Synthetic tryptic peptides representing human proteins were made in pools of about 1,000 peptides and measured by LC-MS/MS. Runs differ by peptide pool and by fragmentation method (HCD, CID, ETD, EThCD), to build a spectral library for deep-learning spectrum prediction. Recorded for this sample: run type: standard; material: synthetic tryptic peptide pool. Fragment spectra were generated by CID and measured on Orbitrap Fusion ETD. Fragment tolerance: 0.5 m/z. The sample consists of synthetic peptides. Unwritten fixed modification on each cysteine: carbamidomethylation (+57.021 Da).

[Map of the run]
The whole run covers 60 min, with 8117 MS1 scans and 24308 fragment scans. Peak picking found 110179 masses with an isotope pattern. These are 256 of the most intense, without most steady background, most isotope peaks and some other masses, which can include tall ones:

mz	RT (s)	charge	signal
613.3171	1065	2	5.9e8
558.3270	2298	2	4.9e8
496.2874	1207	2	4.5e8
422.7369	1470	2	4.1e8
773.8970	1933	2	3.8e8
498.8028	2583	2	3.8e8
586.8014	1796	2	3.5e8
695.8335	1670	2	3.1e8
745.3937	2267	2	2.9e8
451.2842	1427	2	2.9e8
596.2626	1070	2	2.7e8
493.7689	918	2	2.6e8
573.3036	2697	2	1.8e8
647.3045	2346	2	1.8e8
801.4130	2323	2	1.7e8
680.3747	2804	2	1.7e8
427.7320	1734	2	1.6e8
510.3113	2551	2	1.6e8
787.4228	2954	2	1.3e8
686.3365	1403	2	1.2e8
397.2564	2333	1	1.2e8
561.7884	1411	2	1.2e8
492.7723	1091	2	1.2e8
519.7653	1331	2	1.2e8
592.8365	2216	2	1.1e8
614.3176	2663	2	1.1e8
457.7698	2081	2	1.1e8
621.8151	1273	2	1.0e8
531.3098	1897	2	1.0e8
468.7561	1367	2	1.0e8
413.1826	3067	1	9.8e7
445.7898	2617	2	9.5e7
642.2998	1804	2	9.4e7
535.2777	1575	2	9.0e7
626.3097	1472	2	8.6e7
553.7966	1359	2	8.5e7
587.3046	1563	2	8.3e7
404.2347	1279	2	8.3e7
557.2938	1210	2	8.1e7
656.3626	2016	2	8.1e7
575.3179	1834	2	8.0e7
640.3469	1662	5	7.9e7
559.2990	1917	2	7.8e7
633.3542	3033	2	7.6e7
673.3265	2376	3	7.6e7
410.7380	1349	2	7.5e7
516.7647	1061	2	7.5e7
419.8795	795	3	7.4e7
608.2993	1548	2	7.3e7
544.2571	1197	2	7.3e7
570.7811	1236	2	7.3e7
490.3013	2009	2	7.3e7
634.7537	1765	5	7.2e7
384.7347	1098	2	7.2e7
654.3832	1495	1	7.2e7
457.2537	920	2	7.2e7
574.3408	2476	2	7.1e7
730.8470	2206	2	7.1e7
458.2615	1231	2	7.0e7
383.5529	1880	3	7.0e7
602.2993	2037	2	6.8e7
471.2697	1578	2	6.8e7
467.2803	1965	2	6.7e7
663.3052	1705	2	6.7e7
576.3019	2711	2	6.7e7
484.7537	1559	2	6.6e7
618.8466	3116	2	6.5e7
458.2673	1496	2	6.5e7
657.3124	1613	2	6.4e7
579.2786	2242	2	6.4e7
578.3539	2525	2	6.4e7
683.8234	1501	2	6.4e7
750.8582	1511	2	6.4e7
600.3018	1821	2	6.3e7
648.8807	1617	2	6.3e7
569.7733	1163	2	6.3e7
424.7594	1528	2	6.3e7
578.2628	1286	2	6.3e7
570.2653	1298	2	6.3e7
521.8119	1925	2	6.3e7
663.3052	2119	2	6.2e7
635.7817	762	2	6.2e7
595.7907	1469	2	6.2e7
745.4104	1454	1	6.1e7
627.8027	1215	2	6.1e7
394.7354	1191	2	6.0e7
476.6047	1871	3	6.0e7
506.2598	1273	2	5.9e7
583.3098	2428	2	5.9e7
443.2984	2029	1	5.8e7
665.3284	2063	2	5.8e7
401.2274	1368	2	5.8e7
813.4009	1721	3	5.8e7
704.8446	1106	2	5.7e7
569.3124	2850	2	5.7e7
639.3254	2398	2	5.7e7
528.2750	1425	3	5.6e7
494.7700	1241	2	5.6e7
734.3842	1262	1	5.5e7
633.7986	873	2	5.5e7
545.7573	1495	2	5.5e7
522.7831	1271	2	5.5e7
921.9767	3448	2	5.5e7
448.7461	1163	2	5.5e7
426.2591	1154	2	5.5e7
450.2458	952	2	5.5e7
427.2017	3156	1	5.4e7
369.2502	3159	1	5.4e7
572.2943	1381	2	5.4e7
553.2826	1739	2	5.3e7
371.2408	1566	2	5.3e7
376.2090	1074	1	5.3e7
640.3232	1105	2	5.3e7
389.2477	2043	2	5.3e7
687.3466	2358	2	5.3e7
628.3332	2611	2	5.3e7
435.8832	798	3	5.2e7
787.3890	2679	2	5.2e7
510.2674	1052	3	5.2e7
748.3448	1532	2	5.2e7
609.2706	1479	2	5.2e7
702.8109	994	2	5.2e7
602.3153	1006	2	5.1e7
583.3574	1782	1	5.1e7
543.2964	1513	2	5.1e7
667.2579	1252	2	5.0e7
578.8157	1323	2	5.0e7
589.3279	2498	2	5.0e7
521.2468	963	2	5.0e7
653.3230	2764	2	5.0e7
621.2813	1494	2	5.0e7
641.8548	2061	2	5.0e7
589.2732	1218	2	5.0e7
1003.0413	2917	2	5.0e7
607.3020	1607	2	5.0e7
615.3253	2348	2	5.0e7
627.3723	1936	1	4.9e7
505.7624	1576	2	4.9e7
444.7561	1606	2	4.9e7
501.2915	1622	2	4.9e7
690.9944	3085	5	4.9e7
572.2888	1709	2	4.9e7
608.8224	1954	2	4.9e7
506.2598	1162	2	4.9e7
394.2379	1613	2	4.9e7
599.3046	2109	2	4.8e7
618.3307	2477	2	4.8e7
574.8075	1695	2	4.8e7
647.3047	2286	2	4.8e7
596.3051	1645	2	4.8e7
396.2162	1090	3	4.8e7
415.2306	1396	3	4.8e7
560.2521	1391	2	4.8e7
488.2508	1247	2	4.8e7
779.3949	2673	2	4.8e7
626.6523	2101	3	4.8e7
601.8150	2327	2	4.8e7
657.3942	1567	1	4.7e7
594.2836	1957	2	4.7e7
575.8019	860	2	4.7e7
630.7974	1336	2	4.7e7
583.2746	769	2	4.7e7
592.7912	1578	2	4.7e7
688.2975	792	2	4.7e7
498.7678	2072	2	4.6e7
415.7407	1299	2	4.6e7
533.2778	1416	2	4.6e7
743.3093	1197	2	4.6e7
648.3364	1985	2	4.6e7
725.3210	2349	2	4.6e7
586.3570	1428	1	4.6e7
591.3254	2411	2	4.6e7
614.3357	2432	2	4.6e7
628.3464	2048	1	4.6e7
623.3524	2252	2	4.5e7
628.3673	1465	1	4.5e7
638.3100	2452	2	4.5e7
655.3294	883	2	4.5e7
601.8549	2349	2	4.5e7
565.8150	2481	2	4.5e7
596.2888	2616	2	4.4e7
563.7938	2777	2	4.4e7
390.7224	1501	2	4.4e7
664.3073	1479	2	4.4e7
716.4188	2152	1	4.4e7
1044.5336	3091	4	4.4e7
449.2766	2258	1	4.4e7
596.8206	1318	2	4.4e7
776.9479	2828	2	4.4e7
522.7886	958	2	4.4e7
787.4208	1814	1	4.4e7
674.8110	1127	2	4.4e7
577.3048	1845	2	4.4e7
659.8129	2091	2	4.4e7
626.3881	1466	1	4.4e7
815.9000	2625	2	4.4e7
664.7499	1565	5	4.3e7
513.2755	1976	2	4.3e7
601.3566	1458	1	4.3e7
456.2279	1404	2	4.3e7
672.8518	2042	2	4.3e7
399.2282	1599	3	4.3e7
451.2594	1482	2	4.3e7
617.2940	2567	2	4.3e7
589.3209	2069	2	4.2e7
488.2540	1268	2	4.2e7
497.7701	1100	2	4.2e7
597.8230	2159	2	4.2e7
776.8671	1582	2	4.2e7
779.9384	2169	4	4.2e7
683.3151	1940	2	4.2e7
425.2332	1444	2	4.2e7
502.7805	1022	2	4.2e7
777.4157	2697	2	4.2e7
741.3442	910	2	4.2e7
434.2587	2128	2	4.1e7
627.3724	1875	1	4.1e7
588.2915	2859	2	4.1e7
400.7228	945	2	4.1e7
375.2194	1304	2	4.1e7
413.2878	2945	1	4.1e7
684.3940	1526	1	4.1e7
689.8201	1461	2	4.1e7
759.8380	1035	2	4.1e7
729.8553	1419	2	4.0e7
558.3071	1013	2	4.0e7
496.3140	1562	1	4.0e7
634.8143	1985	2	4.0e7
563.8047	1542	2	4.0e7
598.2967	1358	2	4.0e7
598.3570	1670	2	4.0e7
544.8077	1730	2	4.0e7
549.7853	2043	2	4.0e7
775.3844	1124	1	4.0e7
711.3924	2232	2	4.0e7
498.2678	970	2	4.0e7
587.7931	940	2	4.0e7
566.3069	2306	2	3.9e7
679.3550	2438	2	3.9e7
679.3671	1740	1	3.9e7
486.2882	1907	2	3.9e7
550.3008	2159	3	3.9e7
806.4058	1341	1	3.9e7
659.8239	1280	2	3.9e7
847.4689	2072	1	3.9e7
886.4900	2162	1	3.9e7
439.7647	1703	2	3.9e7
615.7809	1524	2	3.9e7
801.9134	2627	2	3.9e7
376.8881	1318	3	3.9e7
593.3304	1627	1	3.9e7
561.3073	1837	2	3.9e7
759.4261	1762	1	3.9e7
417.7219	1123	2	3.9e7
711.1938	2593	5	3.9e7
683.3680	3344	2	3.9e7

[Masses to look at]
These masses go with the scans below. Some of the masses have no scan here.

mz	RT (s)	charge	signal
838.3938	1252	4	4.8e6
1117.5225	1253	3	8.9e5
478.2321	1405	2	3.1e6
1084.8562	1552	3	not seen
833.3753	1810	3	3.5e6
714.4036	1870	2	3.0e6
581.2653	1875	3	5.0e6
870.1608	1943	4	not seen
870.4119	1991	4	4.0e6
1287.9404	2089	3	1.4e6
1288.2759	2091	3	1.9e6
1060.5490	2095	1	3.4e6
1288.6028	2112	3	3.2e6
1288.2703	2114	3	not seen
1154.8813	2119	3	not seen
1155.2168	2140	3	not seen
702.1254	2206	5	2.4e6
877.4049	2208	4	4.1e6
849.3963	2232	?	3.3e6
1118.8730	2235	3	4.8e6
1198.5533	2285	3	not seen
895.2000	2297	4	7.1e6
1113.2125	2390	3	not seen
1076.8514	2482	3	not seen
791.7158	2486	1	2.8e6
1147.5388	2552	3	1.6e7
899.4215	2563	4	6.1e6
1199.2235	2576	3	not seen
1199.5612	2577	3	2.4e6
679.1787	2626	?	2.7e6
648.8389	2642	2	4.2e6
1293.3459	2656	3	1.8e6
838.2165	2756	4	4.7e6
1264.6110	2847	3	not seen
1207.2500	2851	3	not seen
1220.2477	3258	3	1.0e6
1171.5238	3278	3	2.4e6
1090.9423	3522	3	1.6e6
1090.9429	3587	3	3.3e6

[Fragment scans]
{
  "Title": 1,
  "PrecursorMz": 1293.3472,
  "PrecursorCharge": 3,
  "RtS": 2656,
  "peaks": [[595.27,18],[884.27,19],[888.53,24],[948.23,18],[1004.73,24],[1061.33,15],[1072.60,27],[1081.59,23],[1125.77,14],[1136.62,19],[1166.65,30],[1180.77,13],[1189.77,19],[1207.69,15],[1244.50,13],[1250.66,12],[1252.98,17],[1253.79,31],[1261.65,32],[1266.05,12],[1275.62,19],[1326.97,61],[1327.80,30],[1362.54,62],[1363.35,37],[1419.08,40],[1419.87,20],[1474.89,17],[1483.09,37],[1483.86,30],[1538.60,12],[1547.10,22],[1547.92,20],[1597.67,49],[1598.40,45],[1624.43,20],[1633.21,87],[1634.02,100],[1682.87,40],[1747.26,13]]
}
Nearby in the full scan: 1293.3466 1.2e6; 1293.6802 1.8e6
Labelled peaks: 1250.66 y10 | 884.27 y14++ | 948.23 y15++ +Q | 1004.73 y16++ +L | 1061.33 y17++ +L | 1125.77 y18++ +Q[Deamidated] | 1189.77 y19++ +Q | 1253.79 y20++ +Q | 1326.97 y21++ +F | 1362.54 y22++ +A | 1419.08 y23++ +L | 1483.09 y24++ +Q | 1547.10 y25++ +Q | 1597.67 y26++ +T | 1633.21 y27++ +A | 1682.87 y28++ +V | 1747.26 y29++ +Q | 1180.77 y19-H2O++ | 1538.60 y25-H2O++ | 1624.43 y27-H2O++ | 595.27 b5-H2O | 1136.62 b10-H2O | 1207.69 b11-H2O or y30+++
Plausible peptides:
- EQQQVATQQLAFQQQ[Deamidated]LLQM[Oxidation]QQLQQQHLLSLQR, probability 25%
- EQQQVATQQLAFQQQLLQM[Oxidation]Q[Deamidated]QLQQQHLLSLQR, probability 15%
- EQQQVATQQLAFQQQLLQM[Oxidation]QQ[Deamidated]LQQQHLLSLQR, probability 15%
- EQQQVATQQLAFQQQLLQ[Deamidated]M[Oxidation]QQLQQQHLLSLQR, probability 15%
Localization is not certain.

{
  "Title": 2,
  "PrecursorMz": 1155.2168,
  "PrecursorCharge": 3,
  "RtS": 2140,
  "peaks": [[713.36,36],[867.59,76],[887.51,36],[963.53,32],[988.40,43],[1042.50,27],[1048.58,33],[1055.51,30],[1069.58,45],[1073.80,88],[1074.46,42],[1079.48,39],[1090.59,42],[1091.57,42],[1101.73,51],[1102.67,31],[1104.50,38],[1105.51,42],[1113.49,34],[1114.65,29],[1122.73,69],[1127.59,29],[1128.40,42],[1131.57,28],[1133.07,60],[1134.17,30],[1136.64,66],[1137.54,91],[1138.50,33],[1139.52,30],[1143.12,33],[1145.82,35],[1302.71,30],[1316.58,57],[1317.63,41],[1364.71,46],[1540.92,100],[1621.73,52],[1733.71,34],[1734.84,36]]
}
Labelled peaks: 713.36 y7 | 887.51 y9 +SS | 988.40 y10 +T | 1101.73 y11 +L | 1621.73 y17 | 1133.07 y23++ | 1364.71 y27++ | 1540.92 y31++ | 1122.73 b24-H2O++ | 1131.57 b24++ or y35+++ | 1102.67 y11 isotope
Plausible peptides:
- APGSAPAALCSESQSPAFLGTSSSTLTSSPHSGTSK, probability 90%

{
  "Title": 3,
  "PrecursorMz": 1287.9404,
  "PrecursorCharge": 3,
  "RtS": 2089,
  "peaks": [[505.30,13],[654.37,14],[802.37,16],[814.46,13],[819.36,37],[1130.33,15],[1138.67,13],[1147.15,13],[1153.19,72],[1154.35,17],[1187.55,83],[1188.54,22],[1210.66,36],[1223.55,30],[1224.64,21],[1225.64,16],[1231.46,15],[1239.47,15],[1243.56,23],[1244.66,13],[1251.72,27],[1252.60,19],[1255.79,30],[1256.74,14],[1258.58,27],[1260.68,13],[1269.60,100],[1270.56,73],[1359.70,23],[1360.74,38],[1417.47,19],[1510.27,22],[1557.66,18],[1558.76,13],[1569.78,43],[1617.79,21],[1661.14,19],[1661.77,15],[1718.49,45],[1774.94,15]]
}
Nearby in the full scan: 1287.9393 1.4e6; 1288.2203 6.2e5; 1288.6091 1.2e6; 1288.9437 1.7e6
Labelled peaks: 1187.55 y11 | 1258.58 y12 +A | 1359.70 y13 +T | 1569.78 y15 +PI | 1153.19 y23++ | 1210.66 y24++ +D | 1360.74 y27++ +NAD | 1417.47 y28++ +L | 1510.27 y30++ +GE | 1617.79 y32++ +TN | 1661.14 y33++ +S | 1718.49 y34++ +N | 1774.94 y35++ +L | 1557.66 b15 | 1147.15 b23++ | 1239.47 b12-NH3 | 1243.56 b25-NH3++ or b25-H2O++ | 1188.54 y11 isotope | 1558.76 b15 isotope
Plausible peptides:
- NQALNSTNGELNADDPTAGHSNAPITAPAEVEVADETK, probability 90%

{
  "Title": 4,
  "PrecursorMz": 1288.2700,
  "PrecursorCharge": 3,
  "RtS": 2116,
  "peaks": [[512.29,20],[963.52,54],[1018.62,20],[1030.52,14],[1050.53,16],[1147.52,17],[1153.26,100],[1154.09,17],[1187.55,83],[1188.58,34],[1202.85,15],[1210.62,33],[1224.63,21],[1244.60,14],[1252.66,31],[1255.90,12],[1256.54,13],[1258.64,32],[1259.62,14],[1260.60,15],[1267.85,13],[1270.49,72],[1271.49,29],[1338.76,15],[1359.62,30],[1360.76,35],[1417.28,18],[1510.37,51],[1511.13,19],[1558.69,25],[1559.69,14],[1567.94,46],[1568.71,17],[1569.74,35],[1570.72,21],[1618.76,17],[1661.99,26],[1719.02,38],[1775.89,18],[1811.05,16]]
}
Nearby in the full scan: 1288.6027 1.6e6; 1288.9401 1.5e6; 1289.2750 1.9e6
Against scan 3, this peptide measures about 0.99 Da heavier. Recurring here: scan 3's y12, y13, y15, y23++, y24++, y27++, y28++ and y30++.
Labelled peaks: 1187.55 y11 | 1258.64 y12 +A | 1359.62 y13 +T | 1569.74 y15 +PI | 1018.62 y20++ | 1153.26 y23++ +PTA | 1210.62 y24++ +D | 1267.85 y25++ +D | 1360.76 y27++ +NA | 1417.28 y28++ +L | 1510.37 y30++ +GE | 1567.94 y31++ +N[Deamidated] | 1661.99 y33++ +ST | 1719.02 y34++ +N | 1811.05 y36++ +AL | 1030.52 b10 | 1558.69 b15 | 1147.52 b23++ | 1252.66 b25++ +PI | 1338.76 b27++ +TA | 1188.58 y11 isotope | 1259.62 y12 isotope | 1559.69 b15 isotope | 1570.72 y15 isotope
Plausible peptides:
- NQALNSTN[Deamidated]GELNADDPTAGHSNAPITAPAEVEVADETK, probability 85%

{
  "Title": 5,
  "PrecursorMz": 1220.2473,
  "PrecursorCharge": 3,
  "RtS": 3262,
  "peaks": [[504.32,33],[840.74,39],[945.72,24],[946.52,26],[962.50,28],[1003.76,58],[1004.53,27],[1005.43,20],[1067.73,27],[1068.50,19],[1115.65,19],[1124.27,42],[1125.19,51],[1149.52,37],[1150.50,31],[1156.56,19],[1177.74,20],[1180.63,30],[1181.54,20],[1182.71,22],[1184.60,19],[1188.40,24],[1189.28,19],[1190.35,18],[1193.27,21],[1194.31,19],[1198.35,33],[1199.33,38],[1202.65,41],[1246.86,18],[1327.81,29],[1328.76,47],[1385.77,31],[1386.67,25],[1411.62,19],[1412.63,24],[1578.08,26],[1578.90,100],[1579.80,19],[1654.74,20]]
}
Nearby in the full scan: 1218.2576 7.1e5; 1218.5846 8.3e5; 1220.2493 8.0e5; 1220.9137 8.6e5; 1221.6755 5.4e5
Labelled peaks: 504.32 y4 | 962.50 y8 | 1180.63 y10 +FA | 840.74 y15++ | 945.72 y17++ +PL | 1067.73 y19++ +ED | 1124.27 y20++ +L | 1327.81 y23++ +PYF | 1411.62 b12 | 1578.08 b28++ | 1181.54 y10 isotope
Plausible peptides:
- ITSEQAMQDPYFLEDPLPTSDVFAGCQIPYPK at M+1, probability 75%
- ITSEQ[Deamidated]AMQDPYFLEDPLPTSDVFAGCQIPYPK, probability 5%
- ITSEQAMQ[Deamidated]DPYFLEDPLPTSDVFAGCQIPYPK, probability 5%
Either deamidation, or the instrument picked a heavier isotope.

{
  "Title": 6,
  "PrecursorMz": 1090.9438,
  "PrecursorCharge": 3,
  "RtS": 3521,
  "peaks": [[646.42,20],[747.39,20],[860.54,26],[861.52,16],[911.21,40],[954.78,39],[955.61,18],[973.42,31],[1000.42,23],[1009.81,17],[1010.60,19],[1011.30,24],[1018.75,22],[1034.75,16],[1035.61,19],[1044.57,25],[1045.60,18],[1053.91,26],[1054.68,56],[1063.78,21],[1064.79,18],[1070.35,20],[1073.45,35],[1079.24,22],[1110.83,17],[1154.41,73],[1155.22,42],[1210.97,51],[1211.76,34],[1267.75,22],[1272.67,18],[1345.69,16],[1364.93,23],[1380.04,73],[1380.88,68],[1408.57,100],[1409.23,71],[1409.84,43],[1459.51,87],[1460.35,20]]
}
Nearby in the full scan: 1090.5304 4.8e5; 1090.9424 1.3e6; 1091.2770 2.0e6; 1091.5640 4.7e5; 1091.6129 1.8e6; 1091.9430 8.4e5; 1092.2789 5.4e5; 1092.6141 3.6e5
Labelled peaks: 646.42 y6 | 747.39 y7 +T | 860.54 y8 +L | 973.42 y9 +I | 1044.57 y10 +A | 1272.67 y12 +LD | 911.21 y18++ | 954.78 y19++ +S | 1018.75 y20++ +Q | 1053.91 y21++ +A | 1110.83 y22++ +L | 1154.41 y23++ +S | 1210.97 y24++ +L | 1380.04 y27++ +PQL | 1408.57 y28++ +G | 1000.42 b21++ | 1345.69 b14-H2O | 861.52 y8 isotope | 1045.60 y10 isotope
Plausible peptides:
- LGALTGPQLLSLAQSPAGSHVLDAILTSPSVTR, probability 90%

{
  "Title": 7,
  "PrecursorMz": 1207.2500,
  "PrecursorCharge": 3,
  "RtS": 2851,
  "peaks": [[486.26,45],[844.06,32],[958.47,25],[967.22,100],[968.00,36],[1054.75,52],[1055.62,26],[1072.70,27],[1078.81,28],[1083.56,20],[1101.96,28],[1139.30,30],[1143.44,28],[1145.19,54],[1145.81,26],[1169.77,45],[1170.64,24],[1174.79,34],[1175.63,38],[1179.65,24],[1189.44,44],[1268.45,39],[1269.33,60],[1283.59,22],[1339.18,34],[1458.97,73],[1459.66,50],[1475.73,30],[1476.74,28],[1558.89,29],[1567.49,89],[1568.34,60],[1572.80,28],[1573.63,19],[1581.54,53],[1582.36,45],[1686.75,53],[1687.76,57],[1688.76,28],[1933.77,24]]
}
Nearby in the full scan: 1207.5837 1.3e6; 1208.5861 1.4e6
Labelled peaks: 486.26 y4 | 1686.75 y15 | 844.06 y15++ | 1169.77 y21++ | 1581.54 y28++ | 1054.75 y28+++ | 1145.19 y31+++ +IGT | 967.22 b18++ | 1339.18 b25++ | 1567.49 b29++ | 1072.70 y19++ or b20++ | 1475.73 y13 or b14 | 1687.76 y15 isotope
Plausible peptides:
- ADIGTPSNFQHIGHVGWDPNTGFDLNNLDPELK at M+1, probability 80%

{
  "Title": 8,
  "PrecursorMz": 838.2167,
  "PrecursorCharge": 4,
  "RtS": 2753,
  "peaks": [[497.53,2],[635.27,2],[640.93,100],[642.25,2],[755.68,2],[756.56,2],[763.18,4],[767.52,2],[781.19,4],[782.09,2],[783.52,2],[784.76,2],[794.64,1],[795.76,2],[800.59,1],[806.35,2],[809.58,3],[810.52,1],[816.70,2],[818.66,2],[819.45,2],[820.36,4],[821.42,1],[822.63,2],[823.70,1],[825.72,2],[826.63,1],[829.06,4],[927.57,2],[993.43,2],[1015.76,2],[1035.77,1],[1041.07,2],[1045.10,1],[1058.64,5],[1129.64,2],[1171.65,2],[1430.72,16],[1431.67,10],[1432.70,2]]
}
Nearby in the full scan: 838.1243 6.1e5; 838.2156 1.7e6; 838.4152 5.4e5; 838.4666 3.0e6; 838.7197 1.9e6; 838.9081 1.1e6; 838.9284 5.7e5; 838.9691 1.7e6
Labelled peaks: 640.93 y17+++ | 1430.72 b14 | 1431.67 b14 isotope
Plausible peptides:
- DADSGVRPLPPLPDPGVRPLPPLPEELPRPR, probability 60%

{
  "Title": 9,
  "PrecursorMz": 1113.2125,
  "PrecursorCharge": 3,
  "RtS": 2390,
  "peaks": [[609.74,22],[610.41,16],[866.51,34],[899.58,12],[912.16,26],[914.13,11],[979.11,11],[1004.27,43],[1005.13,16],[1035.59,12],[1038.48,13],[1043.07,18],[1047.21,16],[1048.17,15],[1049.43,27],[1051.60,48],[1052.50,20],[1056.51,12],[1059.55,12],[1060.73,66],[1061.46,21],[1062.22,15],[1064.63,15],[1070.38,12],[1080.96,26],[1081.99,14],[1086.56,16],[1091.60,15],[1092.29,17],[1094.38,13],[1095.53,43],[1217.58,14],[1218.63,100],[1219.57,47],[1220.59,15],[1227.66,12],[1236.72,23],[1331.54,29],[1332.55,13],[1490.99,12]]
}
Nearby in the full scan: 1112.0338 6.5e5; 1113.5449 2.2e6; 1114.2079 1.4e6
Labelled peaks: 866.51 y8 | 1064.63 y10 +PT | 1218.63 y12 +PG | 912.16 y17++ | 1004.27 y19++ +PS | 1061.46 y20++ +N | 1086.56 b11 | 1217.58 b12 +M | 1331.54 b13 +N | 979.11 b19++ | 1060.73 b20++ +Y | 1236.72 b24++ | 1051.60 b20-H2O++ | 1227.66 b24-H2O++ | 609.74 b12++ or y12++ | 1332.55 b13 isotope
Plausible peptides:
- TSSDSALHTSVMNPSPQDTYPGPTPPSILPSR, probability 90%

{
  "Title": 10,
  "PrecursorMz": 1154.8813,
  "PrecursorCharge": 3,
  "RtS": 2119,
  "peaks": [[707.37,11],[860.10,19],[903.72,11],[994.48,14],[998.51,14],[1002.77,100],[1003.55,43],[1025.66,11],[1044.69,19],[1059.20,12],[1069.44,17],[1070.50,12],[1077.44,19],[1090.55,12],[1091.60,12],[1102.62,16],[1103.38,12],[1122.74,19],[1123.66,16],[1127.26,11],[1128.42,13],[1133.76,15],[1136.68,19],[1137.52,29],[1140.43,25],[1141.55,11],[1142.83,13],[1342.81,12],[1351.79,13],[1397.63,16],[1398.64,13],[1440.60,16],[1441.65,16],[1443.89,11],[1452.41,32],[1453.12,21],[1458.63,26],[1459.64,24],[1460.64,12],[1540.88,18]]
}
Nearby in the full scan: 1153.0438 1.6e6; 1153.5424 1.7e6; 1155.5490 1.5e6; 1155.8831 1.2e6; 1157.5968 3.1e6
Labelled peaks: 707.37 y6 | 998.51 y8 +YQ | 1069.44 y9 +A | 1140.43 y10 +A | 1397.63 y13 +GSI | 860.10 y16++ +PSH | 903.72 y17++ +S | 1002.77 y19++ +PT | 1059.20 y20++ +I | 1102.62 y21++ +S | 1452.41 y27++ | 1077.44 y30+++ +VNI | 1458.63 b13 | 1440.60 b13-H2O | 1441.65 b13-NH3 | 1070.50 y9 isotope | 1141.55 y10 isotope | 1398.64 y13 isotope | 1459.64 b13 isotope
Plausible peptides:
- TMVNISDQTMHSIPTSPSHGSIAAYQGYSPQR at M+1, probability 80%

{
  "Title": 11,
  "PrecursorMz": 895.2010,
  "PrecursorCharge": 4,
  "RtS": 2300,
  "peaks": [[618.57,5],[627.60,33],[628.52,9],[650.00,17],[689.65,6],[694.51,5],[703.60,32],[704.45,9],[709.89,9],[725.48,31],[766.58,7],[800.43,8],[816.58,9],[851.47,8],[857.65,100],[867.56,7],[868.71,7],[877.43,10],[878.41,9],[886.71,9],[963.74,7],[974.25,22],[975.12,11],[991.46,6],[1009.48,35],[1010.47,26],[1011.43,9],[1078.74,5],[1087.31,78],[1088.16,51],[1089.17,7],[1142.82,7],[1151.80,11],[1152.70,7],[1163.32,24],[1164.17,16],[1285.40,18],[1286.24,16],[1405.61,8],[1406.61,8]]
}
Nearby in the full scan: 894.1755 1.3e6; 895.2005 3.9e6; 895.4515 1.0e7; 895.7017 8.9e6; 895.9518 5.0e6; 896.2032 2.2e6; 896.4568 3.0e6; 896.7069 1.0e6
Labelled peaks: 627.60 y12++ | 974.25 y20++ | 650.00 y20+++ | 1087.31 y22++ +PE | 725.48 y22+++ | 1151.80 y23++ +E | 1285.40 y26++ +PGL | 1009.48 b10 | 1405.61 b14 | 703.60 b14++ | 816.58 b16++ +PE | 1163.32 b24++ | 991.46 b10-H2O | 1010.47 b10 isotope
Plausible peptides:
- PSHSGEPFGLPGLEPEPGGPQAGEPPPPLAGDKPHK, probability 60%

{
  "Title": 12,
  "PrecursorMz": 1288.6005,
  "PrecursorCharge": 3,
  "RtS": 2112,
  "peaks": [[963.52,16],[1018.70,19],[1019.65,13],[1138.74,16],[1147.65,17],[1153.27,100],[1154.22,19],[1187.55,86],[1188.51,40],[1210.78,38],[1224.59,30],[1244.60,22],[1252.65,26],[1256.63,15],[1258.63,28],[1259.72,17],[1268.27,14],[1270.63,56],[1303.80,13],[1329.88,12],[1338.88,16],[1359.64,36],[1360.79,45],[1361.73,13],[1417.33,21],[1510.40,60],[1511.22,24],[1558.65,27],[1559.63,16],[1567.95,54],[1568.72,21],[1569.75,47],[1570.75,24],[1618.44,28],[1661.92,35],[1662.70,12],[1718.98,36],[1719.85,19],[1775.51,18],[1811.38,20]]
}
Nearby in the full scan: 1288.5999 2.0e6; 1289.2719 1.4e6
Labelled peaks: 1187.55 y11 | 1258.63 y12 +A | 1359.64 y13 +T | 1569.75 y15 +PI | 1018.70 y20++ | 1153.27 y23++ +PTA | 1210.78 y24++ +D | 1268.27 y25++ +D | 1303.80 y26++ +A | 1360.79 y27++ +N | 1417.33 y28++ +L | 1510.40 y30++ +GE | 1567.95 y31++ +N[Deamidated] | 1618.44 y32++ +T | 1661.92 y33++ +S | 1718.98 y34++ +N | 1775.51 y35++ +L | 1558.65 b15 | 1147.65 b23++ | 1252.65 b25++ +PI | 1338.88 b27++ +TA | 1188.51 y11 isotope | 1259.72 y12 isotope | 1559.63 b15 isotope | 1570.75 y15 isotope
Plausible peptides:
- NQALNSTN[Deamidated]GELNADDPTAGHSNAPITAPAEVEVADETK at M+1, probability 35%
- NQALN[Deamidated]STN[Deamidated]GELNADDPTAGHSNAPITAPAEVEVADETK, probability 25%
- N[Deamidated]QALNSTN[Deamidated]GELNADDPTAGHSNAPITAPAEVEVADETK, probability 15%

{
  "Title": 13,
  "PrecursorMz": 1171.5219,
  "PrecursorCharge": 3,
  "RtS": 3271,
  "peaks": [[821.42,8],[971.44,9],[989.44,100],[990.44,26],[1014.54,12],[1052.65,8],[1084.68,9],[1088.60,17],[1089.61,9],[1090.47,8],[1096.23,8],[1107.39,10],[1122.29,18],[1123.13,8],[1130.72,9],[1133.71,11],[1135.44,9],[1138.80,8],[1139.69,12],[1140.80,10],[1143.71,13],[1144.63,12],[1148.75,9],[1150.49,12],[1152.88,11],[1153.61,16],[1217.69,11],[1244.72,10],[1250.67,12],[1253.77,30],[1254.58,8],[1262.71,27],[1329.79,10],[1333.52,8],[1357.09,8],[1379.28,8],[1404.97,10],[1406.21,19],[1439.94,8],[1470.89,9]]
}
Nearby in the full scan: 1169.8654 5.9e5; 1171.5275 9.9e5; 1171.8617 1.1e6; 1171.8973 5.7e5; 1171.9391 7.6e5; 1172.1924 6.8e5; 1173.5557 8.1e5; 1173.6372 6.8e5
Labelled peaks: 821.42 y7 | 989.44 y9 +PA | 1088.60 y10 +V | 1217.69 y11 +E | 1357.09 y24++ | 1014.54 b9 | 1333.52 b12 +FGD | 1148.75 b20++ | 1262.71 b22++ +EV | 971.44 y9-H2O | 1439.94 y26-H2O++ | 1253.77 b22-H2O++ | 990.44 y9 isotope | 1089.61 y10 isotope
Plausible peptides:
- DEKENLATLFGDMEDLTDEEEVPASQSTENR, probability 60%

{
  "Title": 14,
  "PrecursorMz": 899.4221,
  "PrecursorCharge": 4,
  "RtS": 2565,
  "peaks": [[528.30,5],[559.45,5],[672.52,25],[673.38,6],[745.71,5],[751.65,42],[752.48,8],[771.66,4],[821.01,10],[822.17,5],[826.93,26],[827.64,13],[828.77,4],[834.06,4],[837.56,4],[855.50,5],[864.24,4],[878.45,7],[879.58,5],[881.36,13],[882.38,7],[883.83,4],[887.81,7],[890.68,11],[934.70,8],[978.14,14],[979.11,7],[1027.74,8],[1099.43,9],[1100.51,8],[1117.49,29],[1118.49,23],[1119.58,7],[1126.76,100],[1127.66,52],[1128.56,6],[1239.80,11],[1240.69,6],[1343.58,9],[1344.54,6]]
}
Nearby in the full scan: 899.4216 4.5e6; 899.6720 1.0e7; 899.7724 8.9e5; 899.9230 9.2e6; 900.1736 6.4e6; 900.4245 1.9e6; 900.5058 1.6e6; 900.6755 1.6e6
Labelled peaks: 934.70 y17++ | 978.14 y18++ +S | 1027.74 y19++ +V | 1126.76 y21++ +PT | 751.65 y21+++ | 1239.80 y23++ +PE | 826.93 y23+++ | 1117.49 b9 | 559.45 b9++ | 1343.58 b11 +PE | 672.52 b11++ | 881.36 b7-H2O | 1099.43 b9-H2O | 821.01 b14++ or y23-H2O+++ | 882.38 b7-H2O isotope | 1118.49 b9 isotope | 1344.54 b11 isotope
Plausible peptides:
- EFLGHWEAM[Oxidation]PEPTVSPVNASDIHWSSSSLPDR, probability 60%

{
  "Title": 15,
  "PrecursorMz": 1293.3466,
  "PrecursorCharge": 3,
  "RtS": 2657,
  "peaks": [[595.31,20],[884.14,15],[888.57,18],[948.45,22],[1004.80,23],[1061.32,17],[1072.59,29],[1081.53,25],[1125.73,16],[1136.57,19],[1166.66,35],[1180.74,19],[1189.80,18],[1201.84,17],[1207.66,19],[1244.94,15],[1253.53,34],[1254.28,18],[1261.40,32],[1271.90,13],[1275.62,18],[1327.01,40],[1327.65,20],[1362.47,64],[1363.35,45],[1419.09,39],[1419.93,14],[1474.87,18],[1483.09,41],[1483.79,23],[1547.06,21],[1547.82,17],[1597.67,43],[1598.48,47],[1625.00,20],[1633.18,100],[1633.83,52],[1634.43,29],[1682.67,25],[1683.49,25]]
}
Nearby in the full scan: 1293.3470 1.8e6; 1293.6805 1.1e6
Labelled peaks: 884.14 y14++ | 948.45 y15++ +Q[Deamidated] | 1125.73 y18++ +QLL | 1189.80 y19++ +Q | 1253.53 y20++ +Q | 1327.01 y21++ +F | 1362.47 y22++ +A | 1419.09 y23++ +L | 1483.09 y24++ +Q | 1597.67 y26++ +TQ | 1633.18 y27++ +A | 1682.67 y28++ +V | 1180.74 y19-H2O++ | 595.31 b5-H2O | 1136.57 b10-H2O | 1207.66 b11-H2O or y30+++
Plausible peptides:
- EQQQVATQQLAFQQQLLQ[Deamidated]M[Oxidation]QQLQQQHLLSLQR, probability 25%
- EQQQVATQQLAFQQQLLQM[Oxidation]Q[Deamidated]QLQQQHLLSLQR, probability 10%
- EQQQVATQQLAFQQQLLQM[Oxidation]QQ[Deamidated]LQQQHLLSLQR, probability 10%
- EQQQVATQQLAFQQQLLQM[Oxidation]QQLQ[Deamidated]QQHLLSLQR, probability 10%
Localization is not certain.

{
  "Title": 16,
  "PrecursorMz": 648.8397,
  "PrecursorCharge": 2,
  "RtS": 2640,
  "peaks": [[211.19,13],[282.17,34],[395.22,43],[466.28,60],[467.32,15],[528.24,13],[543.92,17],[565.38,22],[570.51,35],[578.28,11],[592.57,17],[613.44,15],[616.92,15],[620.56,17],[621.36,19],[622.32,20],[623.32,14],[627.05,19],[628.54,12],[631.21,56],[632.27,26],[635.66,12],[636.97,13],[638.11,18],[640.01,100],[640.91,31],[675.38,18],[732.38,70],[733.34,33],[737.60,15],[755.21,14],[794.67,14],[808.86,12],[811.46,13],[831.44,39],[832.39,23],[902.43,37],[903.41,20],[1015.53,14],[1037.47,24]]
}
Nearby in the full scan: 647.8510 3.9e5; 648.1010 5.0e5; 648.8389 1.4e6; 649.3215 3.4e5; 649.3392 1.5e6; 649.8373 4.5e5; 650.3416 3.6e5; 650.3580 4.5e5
Labelled peaks: no ion series assigned
Plausible peptides: no reliable match

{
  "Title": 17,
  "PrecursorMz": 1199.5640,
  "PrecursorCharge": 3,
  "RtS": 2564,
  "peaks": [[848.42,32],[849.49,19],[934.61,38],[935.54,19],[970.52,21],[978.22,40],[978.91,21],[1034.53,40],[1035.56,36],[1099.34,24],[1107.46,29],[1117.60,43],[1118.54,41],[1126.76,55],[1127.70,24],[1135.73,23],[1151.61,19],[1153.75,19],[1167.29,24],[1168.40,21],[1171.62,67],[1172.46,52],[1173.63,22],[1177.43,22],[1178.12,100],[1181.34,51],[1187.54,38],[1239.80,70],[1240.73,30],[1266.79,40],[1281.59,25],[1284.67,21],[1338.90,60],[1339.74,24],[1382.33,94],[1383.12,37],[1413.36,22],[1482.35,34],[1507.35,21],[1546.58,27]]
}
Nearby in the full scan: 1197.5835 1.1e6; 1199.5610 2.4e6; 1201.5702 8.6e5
Labelled peaks: 848.42 y8 | 1034.53 y9 +W | 1171.62 y10 +H | 1284.67 y11 +I | 934.61 y17++ | 978.22 y18++ +S | 1126.76 y21++ +PTV | 1239.80 y23++ +PE | 1413.36 y26++ +EAM[Oxidation] | 970.52 b8 | 1117.60 b9 +M[Oxidation] | 849.49 y8 isotope | 1172.46 y10 isotope
Plausible peptides:
- EFLGHWEAM[Oxidation]PEPTVSPVNASDIHWSSSSLPDR at M+2, probability 85%

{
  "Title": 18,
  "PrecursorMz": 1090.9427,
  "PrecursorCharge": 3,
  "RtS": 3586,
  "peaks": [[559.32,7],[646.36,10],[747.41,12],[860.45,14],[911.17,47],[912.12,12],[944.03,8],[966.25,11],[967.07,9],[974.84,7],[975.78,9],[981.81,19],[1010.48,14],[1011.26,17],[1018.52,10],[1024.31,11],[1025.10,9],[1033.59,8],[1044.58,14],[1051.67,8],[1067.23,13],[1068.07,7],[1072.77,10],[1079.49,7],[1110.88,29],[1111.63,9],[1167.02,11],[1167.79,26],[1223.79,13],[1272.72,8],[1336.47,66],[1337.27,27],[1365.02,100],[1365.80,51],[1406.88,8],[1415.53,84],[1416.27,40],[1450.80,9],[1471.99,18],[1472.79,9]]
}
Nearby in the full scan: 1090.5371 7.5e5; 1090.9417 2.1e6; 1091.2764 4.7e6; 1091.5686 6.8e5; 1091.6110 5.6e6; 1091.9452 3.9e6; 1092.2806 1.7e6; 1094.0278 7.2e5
The same precursor as scan 6. Recurring here: that scan's y6, y7, y8, y10, y12, y18++, y20++ and y22++.
Labelled peaks: 559.32 y5 | 646.36 y6 +S | 747.41 y7 +T | 860.45 y8 +L | 1044.58 y10 +AI | 1272.72 y12 +LD | 911.17 y18++ | 1018.52 y20++ +QS | 1110.88 y22++ +LA | 1051.67 b11 | 1450.80 b15 | 1033.59 b11-H2O
Plausible peptides:
- LGALTGPQLLSLAQSPAGSHVLDAILTSPSVTR, probability 90%

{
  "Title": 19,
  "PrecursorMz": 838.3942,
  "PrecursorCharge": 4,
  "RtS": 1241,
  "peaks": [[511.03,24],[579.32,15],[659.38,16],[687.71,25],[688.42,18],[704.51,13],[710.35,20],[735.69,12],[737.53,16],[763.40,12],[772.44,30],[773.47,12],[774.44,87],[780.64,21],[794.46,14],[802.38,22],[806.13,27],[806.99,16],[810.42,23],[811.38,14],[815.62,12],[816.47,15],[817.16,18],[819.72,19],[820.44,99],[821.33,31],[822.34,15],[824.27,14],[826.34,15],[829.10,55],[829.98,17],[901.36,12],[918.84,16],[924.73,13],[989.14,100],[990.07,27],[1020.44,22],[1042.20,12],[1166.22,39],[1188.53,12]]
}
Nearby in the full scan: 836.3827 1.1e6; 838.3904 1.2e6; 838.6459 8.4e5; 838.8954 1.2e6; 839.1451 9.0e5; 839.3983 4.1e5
Labelled peaks: 579.32 y6 | 1020.44 y11 | 511.03 y11++ | 704.51 b8 | 659.38 b15++ | 989.14 b22++ | 1166.22 b26++ | 901.36 b30+++ | 1188.53 y13-H2O | 737.53 y8 or y16++
Plausible peptides:
- RAGSSASSPPSASSSPHPSAAVPAADPADSASGSSNK, probability 90%

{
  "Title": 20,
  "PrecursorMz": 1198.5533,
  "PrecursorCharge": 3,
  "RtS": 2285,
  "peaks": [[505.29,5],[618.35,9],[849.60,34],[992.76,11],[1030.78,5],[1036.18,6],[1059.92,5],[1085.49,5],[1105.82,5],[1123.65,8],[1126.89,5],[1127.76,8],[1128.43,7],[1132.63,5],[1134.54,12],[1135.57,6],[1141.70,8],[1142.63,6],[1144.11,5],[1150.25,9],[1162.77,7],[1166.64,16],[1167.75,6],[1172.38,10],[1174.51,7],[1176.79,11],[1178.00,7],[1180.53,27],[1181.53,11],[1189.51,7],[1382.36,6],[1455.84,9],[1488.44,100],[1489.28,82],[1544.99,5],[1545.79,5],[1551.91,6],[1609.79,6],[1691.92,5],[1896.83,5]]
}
Labelled peaks: 849.60 y16++ | 1150.25 y22++ | 1488.44 y28++ | 992.76 y28+++ | 1544.99 y29++ +I | 1030.78 y29+++ | 1609.79 y30++ +E | 1127.76 y31+++ +Y | 505.29 b4 | 618.35 b5 +I | 1896.83 b17 | 1172.38 b21++ | 1141.70 y22-H2O++
Plausible peptides:
- VLYEIPDTYAQ[Deamidated]TEGDAEPPRPDAGGPNSDFNTR, probability 45%
- VLYEIPDTYAQTEGDAEPPRPDAGGPN[Deamidated]SDFNTR, probability 10%
- VLYEIPDTYAQTEGDAEPPRPDAGGPNSDFN[Deamidated]TR, probability 10%
- VLYEIPDTYAQTEGDAEPPRPDAGGPNSDFNTR at M+1, probability 5%

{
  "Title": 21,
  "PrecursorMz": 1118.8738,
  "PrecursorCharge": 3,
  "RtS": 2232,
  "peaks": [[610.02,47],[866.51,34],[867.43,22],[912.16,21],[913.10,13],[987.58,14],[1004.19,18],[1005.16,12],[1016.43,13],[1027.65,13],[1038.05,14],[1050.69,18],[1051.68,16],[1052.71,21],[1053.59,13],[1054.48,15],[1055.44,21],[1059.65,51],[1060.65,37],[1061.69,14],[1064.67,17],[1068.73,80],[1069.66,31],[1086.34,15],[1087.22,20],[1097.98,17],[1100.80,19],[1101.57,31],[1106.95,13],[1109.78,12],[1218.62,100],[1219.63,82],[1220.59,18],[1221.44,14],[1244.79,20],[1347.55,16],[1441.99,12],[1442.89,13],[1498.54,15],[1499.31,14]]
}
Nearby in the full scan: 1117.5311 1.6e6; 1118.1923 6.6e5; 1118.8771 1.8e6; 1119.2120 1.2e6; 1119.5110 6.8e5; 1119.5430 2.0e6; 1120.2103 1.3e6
Labelled peaks: 866.51 y8 | 1064.67 y10 +PT | 1218.62 y12 +PG | 610.02 y12++ | 912.16 y17++ | 1004.19 y19++ +PS | 1086.34 b11 | 1347.55 b13 +M[Oxidation]N | 1068.73 b20++ | 1244.79 b24++ | 1441.99 b28++ | 1498.54 b29++ +L | 1059.65 b20-H2O++ | 867.43 y8 isotope | 1219.63 y12 isotope
Plausible peptides:
- TSSDSALHTSVM[Oxidation]NPSPQDTYPGPTPPSILPSR at M+1, probability 85%

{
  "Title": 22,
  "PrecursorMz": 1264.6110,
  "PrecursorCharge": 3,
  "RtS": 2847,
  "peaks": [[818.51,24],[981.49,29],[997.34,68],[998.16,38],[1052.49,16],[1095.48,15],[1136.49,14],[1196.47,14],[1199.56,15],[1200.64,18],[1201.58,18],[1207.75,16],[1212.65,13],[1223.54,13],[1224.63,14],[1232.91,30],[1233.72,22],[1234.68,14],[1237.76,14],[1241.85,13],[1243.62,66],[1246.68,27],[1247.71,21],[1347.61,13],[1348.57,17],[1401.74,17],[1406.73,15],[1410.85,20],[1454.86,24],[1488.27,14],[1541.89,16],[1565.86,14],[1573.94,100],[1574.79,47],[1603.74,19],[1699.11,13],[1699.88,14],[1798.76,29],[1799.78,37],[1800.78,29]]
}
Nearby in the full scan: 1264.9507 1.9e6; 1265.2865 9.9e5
Labelled peaks: 818.51 y9 | 981.49 y10 +Y | 1052.49 y11 +A | 1199.56 y12 +M[Oxidation] | 1401.74 y14 +MA | 1603.74 y16 +SN[Deamidated] | 1799.78 y18 +PV | 1410.85 y28++ | 1573.94 y32++ | 1699.11 y34++ +SY | 997.34 b21++ | 1095.48 b23++ +PV | 1196.47 b25++ +SN[Deamidated] | 1800.78 y18 isotope
Plausible peptides:
- APGGLSYPAASPTPHAAFLADPVSN[Deamidated]MAM[Oxidation]AYGSSLAAQGK, probability 70%
- APGGLSYPAASPTPHAAFLADPVSN[Deamidated]M[Oxidation]AMAYGSSLAAQGK, probability 10%
Localization is not certain.

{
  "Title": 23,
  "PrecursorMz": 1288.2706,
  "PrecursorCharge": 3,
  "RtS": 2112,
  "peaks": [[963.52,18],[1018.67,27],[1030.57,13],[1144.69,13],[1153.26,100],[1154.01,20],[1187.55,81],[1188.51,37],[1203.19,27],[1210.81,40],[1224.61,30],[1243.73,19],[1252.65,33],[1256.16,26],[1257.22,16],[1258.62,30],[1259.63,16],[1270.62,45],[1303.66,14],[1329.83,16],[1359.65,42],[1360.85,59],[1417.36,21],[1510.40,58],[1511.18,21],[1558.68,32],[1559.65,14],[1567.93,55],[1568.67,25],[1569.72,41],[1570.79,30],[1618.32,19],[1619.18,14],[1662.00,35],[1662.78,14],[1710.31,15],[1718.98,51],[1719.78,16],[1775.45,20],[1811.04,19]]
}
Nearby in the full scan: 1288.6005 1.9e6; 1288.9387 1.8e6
Same precursor as scan 4 and at about the same time. Shared peaks include that scan's y24++, y27++, y28++, y30++, y31++, y33++, y34++ and y36++.
Labelled peaks: 1187.55 y11 | 1258.62 y12 +A | 1359.65 y13 +T | 1569.72 y15 +PI | 1018.67 y20++ | 1153.26 y23++ +PTA | 1210.81 y24++ +D | 1360.85 y27++ +NAD | 1417.36 y28++ +L | 1510.40 y30++ +GE | 1567.93 y31++ +N[Deamidated] | 1618.32 y32++ +T | 1662.00 y33++ +S | 1718.98 y34++ +N | 1775.45 y35++ +L | 1811.04 y36++ +A | 1030.57 b10 | 1558.68 b15 | 1252.65 b25++ | 1243.73 b25-H2O++ | 1329.83 b27-H2O++ | 1188.51 y11 isotope | 1259.63 y12 isotope | 1559.65 b15 isotope | 1570.79 y15 isotope
Plausible peptides:
- NQALNSTN[Deamidated]GELNADDPTAGHSNAPITAPAEVEVADETK, probability 80%

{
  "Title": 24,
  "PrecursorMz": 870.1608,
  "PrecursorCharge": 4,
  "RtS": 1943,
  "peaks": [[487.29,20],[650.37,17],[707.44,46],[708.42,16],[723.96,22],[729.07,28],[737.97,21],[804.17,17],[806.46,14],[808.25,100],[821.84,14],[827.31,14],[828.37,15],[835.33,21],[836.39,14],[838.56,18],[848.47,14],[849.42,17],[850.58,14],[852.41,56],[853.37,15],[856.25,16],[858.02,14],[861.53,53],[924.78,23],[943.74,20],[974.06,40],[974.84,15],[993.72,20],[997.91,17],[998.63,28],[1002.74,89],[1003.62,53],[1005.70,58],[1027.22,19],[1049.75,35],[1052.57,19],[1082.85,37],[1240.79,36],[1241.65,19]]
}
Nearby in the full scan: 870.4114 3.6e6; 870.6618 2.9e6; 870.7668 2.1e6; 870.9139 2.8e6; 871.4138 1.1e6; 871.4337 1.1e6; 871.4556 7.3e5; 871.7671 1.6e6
Labelled peaks: 487.29 y4 | 650.37 y5 +Y | 707.44 y6 +G | 835.33 y7 +Q | 998.63 y8 +Y | 1002.74 y19++ | 974.06 y27+++ | 1049.75 y29+++ +NI | 1082.85 y30+++ +V | 737.97 b13++ | 1240.79 b24++ | 924.78 b26+++ +YQ | 943.74 b27+++ +G | 1052.57 y9-NH3 | 993.72 y19-H2O++ | 708.42 y6 isotope | 836.39 y7 isotope
Plausible peptides:
- TMVNISDQTM[Oxidation]HSIPTSPSHGSIAAYQGYSPQR, probability 50%
- TM[Oxidation]VNISDQTMHSIPTSPSHGSIAAYQGYSPQR, probability 40%
Localization is not certain.

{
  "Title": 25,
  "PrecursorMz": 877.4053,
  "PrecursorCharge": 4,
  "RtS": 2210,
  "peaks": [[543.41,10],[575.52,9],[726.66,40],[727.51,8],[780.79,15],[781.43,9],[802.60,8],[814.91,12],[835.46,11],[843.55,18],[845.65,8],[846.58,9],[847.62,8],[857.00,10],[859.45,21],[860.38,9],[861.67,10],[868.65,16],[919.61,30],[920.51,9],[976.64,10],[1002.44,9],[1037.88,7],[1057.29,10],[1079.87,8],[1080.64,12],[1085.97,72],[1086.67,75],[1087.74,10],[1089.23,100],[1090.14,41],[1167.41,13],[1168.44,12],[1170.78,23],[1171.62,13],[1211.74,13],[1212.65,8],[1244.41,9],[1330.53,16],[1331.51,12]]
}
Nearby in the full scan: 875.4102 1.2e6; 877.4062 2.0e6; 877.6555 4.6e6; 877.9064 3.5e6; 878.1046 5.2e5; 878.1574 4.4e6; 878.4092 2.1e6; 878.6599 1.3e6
Labelled peaks: 919.61 y16++ | 1089.23 y19++ +PEL | 726.66 y19+++ | 1170.78 y20++ +Y | 780.79 y20+++ | 1244.41 y21++ +F | 1085.97 y29+++ | 1167.41 b11 | 1330.53 b12 +Y | 835.46 b15++ +PEL | 1211.74 b22++ | 1002.44 b10-H2O | 1168.44 b11 isotope | 1331.51 b12 isotope
Plausible peptides:
- HNPPDDIGSSFYPELGSYSSRDPSVIETHM[Oxidation]R, probability 90%

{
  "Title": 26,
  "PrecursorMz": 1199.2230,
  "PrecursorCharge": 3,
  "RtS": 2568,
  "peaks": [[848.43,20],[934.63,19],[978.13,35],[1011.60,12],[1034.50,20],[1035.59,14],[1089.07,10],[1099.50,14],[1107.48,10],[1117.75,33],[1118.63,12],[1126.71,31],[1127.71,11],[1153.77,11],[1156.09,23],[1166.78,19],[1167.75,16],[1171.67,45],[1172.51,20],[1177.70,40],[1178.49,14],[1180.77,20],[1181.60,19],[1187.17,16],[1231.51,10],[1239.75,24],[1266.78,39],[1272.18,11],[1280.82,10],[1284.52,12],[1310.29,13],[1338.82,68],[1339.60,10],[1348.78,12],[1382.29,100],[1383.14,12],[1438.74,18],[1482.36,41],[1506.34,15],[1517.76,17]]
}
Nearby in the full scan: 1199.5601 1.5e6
Labelled peaks: 848.43 y8 | 1034.50 y9 +W | 1171.67 y10 +H | 1284.52 y11 +I | 934.63 y17++ | 978.13 y18++ +S | 1126.71 y21++ +PTV | 1239.75 y23++ +PE | 1348.78 y25++ +AM[Oxidation] | 1506.34 y27++ +WE | 1099.50 b9-H2O | 1272.18 b23-H2O++ | 1117.75 b9 or y21-H2O++ | 1156.09 b21++ or y31+++ | 1035.59 y9 isotope | 1172.51 y10 isotope
Plausible peptides:
- EFLGHWEAM[Oxidation]PEPTVSPVNASDIHWSSSSLPDR at M+1, probability 65%
- EFLGHWEAM[Oxidation]PEPTVSPVN[Deamidated]ASDIHWSSSSLPDR, probability 5%
Either deamidation, or the instrument picked a heavier isotope.

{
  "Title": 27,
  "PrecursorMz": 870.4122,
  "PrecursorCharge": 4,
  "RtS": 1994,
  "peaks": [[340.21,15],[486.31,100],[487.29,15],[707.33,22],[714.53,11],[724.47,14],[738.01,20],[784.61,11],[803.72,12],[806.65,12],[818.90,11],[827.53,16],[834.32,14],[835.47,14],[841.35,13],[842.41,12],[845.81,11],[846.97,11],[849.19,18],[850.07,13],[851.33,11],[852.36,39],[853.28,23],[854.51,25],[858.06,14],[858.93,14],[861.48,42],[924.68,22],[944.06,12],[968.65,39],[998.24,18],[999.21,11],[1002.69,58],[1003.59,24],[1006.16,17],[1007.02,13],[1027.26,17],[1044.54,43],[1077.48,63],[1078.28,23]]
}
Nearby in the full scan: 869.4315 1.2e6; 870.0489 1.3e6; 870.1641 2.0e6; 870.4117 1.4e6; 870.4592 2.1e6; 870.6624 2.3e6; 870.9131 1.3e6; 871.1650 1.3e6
Labelled peaks: 707.33 y6 | 1002.69 y19++ | 738.01 b13++ | 924.68 b26+++ | 998.24 y8 or b28+++
Plausible peptides:
- TMVNISDQTM[Oxidation]HSIPTSPSHGSIAAYQGYSPQR at M+1, probability 30%
- TM[Oxidation]VNISDQTMHSIPTSPSHGSIAAYQGYSPQR at M+1, probability 25%
Localization is not certain.

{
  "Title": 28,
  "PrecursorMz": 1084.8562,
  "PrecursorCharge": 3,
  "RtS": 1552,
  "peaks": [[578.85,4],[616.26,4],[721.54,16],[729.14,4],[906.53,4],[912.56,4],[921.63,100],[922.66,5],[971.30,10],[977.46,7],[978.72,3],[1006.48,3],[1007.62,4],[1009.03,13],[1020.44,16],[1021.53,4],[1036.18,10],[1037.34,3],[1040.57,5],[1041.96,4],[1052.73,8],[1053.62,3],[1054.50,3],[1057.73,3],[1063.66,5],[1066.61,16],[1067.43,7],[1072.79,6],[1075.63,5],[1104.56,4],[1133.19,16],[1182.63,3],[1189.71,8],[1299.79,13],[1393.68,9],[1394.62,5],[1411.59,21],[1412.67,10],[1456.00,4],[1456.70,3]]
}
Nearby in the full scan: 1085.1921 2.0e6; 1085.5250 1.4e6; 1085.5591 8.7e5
Labelled peaks: 616.26 y5 | 578.85 y11++ | 721.54 y14++ +PTS | 921.63 y18++ | 1007.62 y20++ +GD | 1036.18 y21++ +G | 1104.56 y22++ +H | 1189.71 y24++ +IG | 1299.79 y26++ +GY | 1009.03 y30+++ | 1041.96 y31+++ +V | 1182.63 b11 | 1411.59 b14 +GGD | 906.53 b18++ | 912.56 y18-H2O++ | 1393.68 b14-H2O | 1133.19 y23++ or b23++ | 1412.67 b14 isotope
Plausible peptides:
- EVLGQQGYIGHGGDPSSEPTSPASTPSTRSPR, probability 90%

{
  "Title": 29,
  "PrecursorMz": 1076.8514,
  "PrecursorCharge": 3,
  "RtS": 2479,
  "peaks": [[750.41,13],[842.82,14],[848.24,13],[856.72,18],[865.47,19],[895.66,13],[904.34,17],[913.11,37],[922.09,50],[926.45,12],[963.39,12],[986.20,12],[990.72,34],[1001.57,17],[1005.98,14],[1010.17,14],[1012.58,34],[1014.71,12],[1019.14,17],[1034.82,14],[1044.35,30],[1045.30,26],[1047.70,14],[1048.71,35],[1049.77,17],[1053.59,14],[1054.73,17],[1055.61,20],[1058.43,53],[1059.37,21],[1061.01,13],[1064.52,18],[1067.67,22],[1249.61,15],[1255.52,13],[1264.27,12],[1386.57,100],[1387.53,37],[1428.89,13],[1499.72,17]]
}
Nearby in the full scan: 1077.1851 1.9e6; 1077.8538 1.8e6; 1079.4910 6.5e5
Labelled peaks: no ion series assigned
Plausible peptides: unidentified

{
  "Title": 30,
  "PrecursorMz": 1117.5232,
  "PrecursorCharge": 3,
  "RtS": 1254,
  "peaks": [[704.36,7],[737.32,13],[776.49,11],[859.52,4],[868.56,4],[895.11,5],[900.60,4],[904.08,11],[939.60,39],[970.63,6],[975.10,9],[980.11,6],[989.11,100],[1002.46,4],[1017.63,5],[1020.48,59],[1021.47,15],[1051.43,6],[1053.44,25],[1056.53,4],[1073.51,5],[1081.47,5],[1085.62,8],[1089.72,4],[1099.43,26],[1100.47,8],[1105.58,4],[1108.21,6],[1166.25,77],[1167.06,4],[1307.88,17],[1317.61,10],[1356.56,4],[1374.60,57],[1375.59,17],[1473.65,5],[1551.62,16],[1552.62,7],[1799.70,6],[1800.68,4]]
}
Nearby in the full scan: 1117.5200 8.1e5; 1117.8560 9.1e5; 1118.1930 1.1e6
The same neutral mass as scan 19, at another charge and at about the same time. Recurring here: scan 19's b8, b22++, b26++ and y11.
Labelled peaks: 737.32 y8 | 1020.48 y11 +PAD | 1374.60 y15 | 1473.65 y16 +V | 1799.70 y20 | 900.60 y20++ | 1017.63 y22++ +PH | 704.36 b8 | 1056.53 b12 | 1317.61 b15 +SSS | 1551.62 b17 +PH | 776.49 b17++ | 868.56 b19++ +PS | 904.08 b20++ +A | 939.60 b21++ +A | 989.11 b22++ +V | 1073.51 b24++ +PA | 1166.25 b26++ +AD | 1307.88 b29++ +PAD | 1002.46 y11-H2O | 1356.56 y15-H2O | 859.52 b19-H2O++ | 980.11 b22-H2O++ | 1099.43 b25-H2O++ | 1021.47 y11 isotope | 1375.59 y15 isotope | 1552.62 b17 isotope | 1800.68 y20 isotope
Plausible peptides:
- RAGSSASSPPSASSSPHPSAAVPAADPADSASGSSNK, probability 90%

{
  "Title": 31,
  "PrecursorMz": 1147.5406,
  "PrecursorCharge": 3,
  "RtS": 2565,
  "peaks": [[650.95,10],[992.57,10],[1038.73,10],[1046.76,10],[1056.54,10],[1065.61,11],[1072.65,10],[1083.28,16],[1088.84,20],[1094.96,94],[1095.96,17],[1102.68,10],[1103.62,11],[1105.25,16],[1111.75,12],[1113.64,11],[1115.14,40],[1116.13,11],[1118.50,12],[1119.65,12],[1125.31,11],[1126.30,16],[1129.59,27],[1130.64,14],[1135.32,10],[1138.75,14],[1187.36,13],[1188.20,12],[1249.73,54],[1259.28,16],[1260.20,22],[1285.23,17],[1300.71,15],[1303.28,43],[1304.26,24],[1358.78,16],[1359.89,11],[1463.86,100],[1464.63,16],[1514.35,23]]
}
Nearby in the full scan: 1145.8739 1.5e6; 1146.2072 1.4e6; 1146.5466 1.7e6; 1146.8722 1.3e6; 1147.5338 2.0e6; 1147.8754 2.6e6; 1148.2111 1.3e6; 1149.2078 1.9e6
Labelled peaks: 1300.71 y12 | 650.95 y12++ | 1249.73 y24++ | 1285.23 y25++ +A | 1358.78 y26++ +F | 1463.86 y28++ +PI | 1514.35 y29++ +T | 1094.96 y32+++ +PSA | 1119.65 b23++
Plausible peptides:
- SAPSATPIFAPGENCSPAWGAAPAAYDAADTHLR, probability 60%

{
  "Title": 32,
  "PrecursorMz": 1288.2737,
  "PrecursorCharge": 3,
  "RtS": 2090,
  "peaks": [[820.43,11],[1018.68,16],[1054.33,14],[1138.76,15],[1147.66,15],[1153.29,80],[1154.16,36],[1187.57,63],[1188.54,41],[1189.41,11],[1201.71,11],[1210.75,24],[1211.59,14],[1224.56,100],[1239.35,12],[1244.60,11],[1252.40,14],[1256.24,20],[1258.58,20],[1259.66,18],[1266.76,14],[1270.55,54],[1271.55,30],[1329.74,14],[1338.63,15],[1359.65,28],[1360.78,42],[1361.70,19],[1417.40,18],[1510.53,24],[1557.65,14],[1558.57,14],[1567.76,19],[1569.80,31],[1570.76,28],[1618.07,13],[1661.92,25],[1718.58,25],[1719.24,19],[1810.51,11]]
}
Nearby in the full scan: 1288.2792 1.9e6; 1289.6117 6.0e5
The same precursor as scan 4 and at about the same time. Recurring here: scan 4's y23++, y24++, y27++, y28++, y30++, y31++, y33++ and y34++.
Labelled peaks: 1187.57 y11 | 1258.58 y12 +A | 1359.65 y13 +T | 1569.80 y15 +PI | 1018.68 y20++ | 1054.33 y21++ +A | 1153.29 y23++ +PT | 1210.75 y24++ +D | 1360.78 y27++ +NAD | 1417.40 y28++ +L | 1510.53 y30++ +GE | 1567.76 y31++ +N[Deamidated] | 1618.07 y32++ +T | 1661.92 y33++ +S | 1718.58 y34++ +N | 1558.57 b15 | 1147.66 b23++ | 1252.40 b25++ +PI | 1338.63 b27++ +TA | 1138.76 b23-H2O++ | 1329.74 b27-H2O++ | 1201.71 y24-H2O++ or y36-H2O+++ | 1188.54 y11 isotope | 1259.66 y12 isotope | 1570.76 y15 isotope
Plausible peptides:
- NQALNSTN[Deamidated]GELNADDPTAGHSNAPITAPAEVEVADETK, probability 70%
- NQALNSTNGELN[Deamidated]ADDPTAGHSNAPITAPAEVEVADETK, probability 5%
- NQALNSTNGELNADDPTAGHSN[Deamidated]APITAPAEVEVADETK, probability 5%
Localization is not certain.

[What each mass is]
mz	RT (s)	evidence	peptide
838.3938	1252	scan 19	RAGSSASSPPSASSSPHPSAAVPAADPADSASGSSNK
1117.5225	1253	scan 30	RAGSSASSPPSASSSPHPSAAVPAADPADSASGSSNK
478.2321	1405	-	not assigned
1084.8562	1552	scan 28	EVLGQQGYIGHGGDPSSEPTSPASTPSTRSPR
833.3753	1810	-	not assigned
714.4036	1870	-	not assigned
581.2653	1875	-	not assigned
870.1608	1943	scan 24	TMVNISDQTM[Oxidation]HSIPTSPSHGSIAAYQGYSPQR (site uncertain)
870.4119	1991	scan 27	TMVNISDQTM[Oxidation]HSIPTSPSHGSIAAYQGYSPQR at M+1 (only a guess)
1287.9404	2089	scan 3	NQALNSTNGELNADDPTAGHSNAPITAPAEVEVADETK
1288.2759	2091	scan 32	NQALNSTN[Deamidated]GELNADDPTAGHSNAPITAPAEVEVADETK (site uncertain)
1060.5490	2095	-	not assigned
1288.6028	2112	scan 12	NQALNSTN[Deamidated]GELNADDPTAGHSNAPITAPAEVEVADETK at M+1 (only a guess)
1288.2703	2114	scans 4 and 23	NQALNSTN[Deamidated]GELNADDPTAGHSNAPITAPAEVEVADETK
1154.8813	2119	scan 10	TMVNISDQTMHSIPTSPSHGSIAAYQGYSPQR at M+1 (uncertain)
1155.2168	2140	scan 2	APGSAPAALCSESQSPAFLGTSSSTLTSSPHSGTSK
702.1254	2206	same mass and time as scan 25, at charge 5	HNPPDDIGSSFYPELGSYSSRDPSVIETHM[Oxidation]R
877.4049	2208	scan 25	HNPPDDIGSSFYPELGSYSSRDPSVIETHM[Oxidation]R
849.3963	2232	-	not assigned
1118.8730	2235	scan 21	TSSDSALHTSVM[Oxidation]NPSPQDTYPGPTPPSILPSR at M+1
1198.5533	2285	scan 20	VLYEIPDTYAQ[Deamidated]TEGDAEPPRPDAGGPNSDFNTR (only a guess)
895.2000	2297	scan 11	PSHSGEPFGLPGLEPEPGGPQAGEPPPPLAGDKPHK (uncertain)
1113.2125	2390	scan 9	TSSDSALHTSVMNPSPQDTYPGPTPPSILPSR
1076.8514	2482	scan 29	not assigned
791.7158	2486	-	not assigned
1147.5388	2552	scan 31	SAPSATPIFAPGENCSPAWGAAPAAYDAADTHLR (uncertain)
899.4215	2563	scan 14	EFLGHWEAM[Oxidation]PEPTVSPVNASDIHWSSSSLPDR (uncertain)
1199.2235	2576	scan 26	EFLGHWEAM[Oxidation]PEPTVSPVNASDIHWSSSSLPDR at M+1 (uncertain)
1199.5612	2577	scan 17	EFLGHWEAM[Oxidation]PEPTVSPVNASDIHWSSSSLPDR at M+2
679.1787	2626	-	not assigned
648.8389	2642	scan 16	not assigned
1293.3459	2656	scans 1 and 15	EQQQVATQQLAFQQQ[Deamidated]LLQM[Oxidation]QQLQQQHLLSLQR (only a guess)
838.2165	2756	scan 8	DADSGVRPLPPLPDPGVRPLPPLPEELPRPR (uncertain)
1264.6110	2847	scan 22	APGGLSYPAASPTPHAAFLADPVSN[Deamidated]MAM[Oxidation]AYGSSLAAQGK (uncertain)
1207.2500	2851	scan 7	ADIGTPSNFQHIGHVGWDPNTGFDLNNLDPELK at M+1 (uncertain)
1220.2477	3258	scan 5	ITSEQAMQDPYFLEDPLPTSDVFAGCQIPYPK at M+1 (uncertain)
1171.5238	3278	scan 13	DEKENLATLFGDMEDLTDEEEVPASQSTENR (uncertain)
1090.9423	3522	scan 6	LGALTGPQLLSLAQSPAGSHVLDAILTSPSVTR
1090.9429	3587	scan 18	LGALTGPQLLSLAQSPAGSHVLDAILTSPSVTR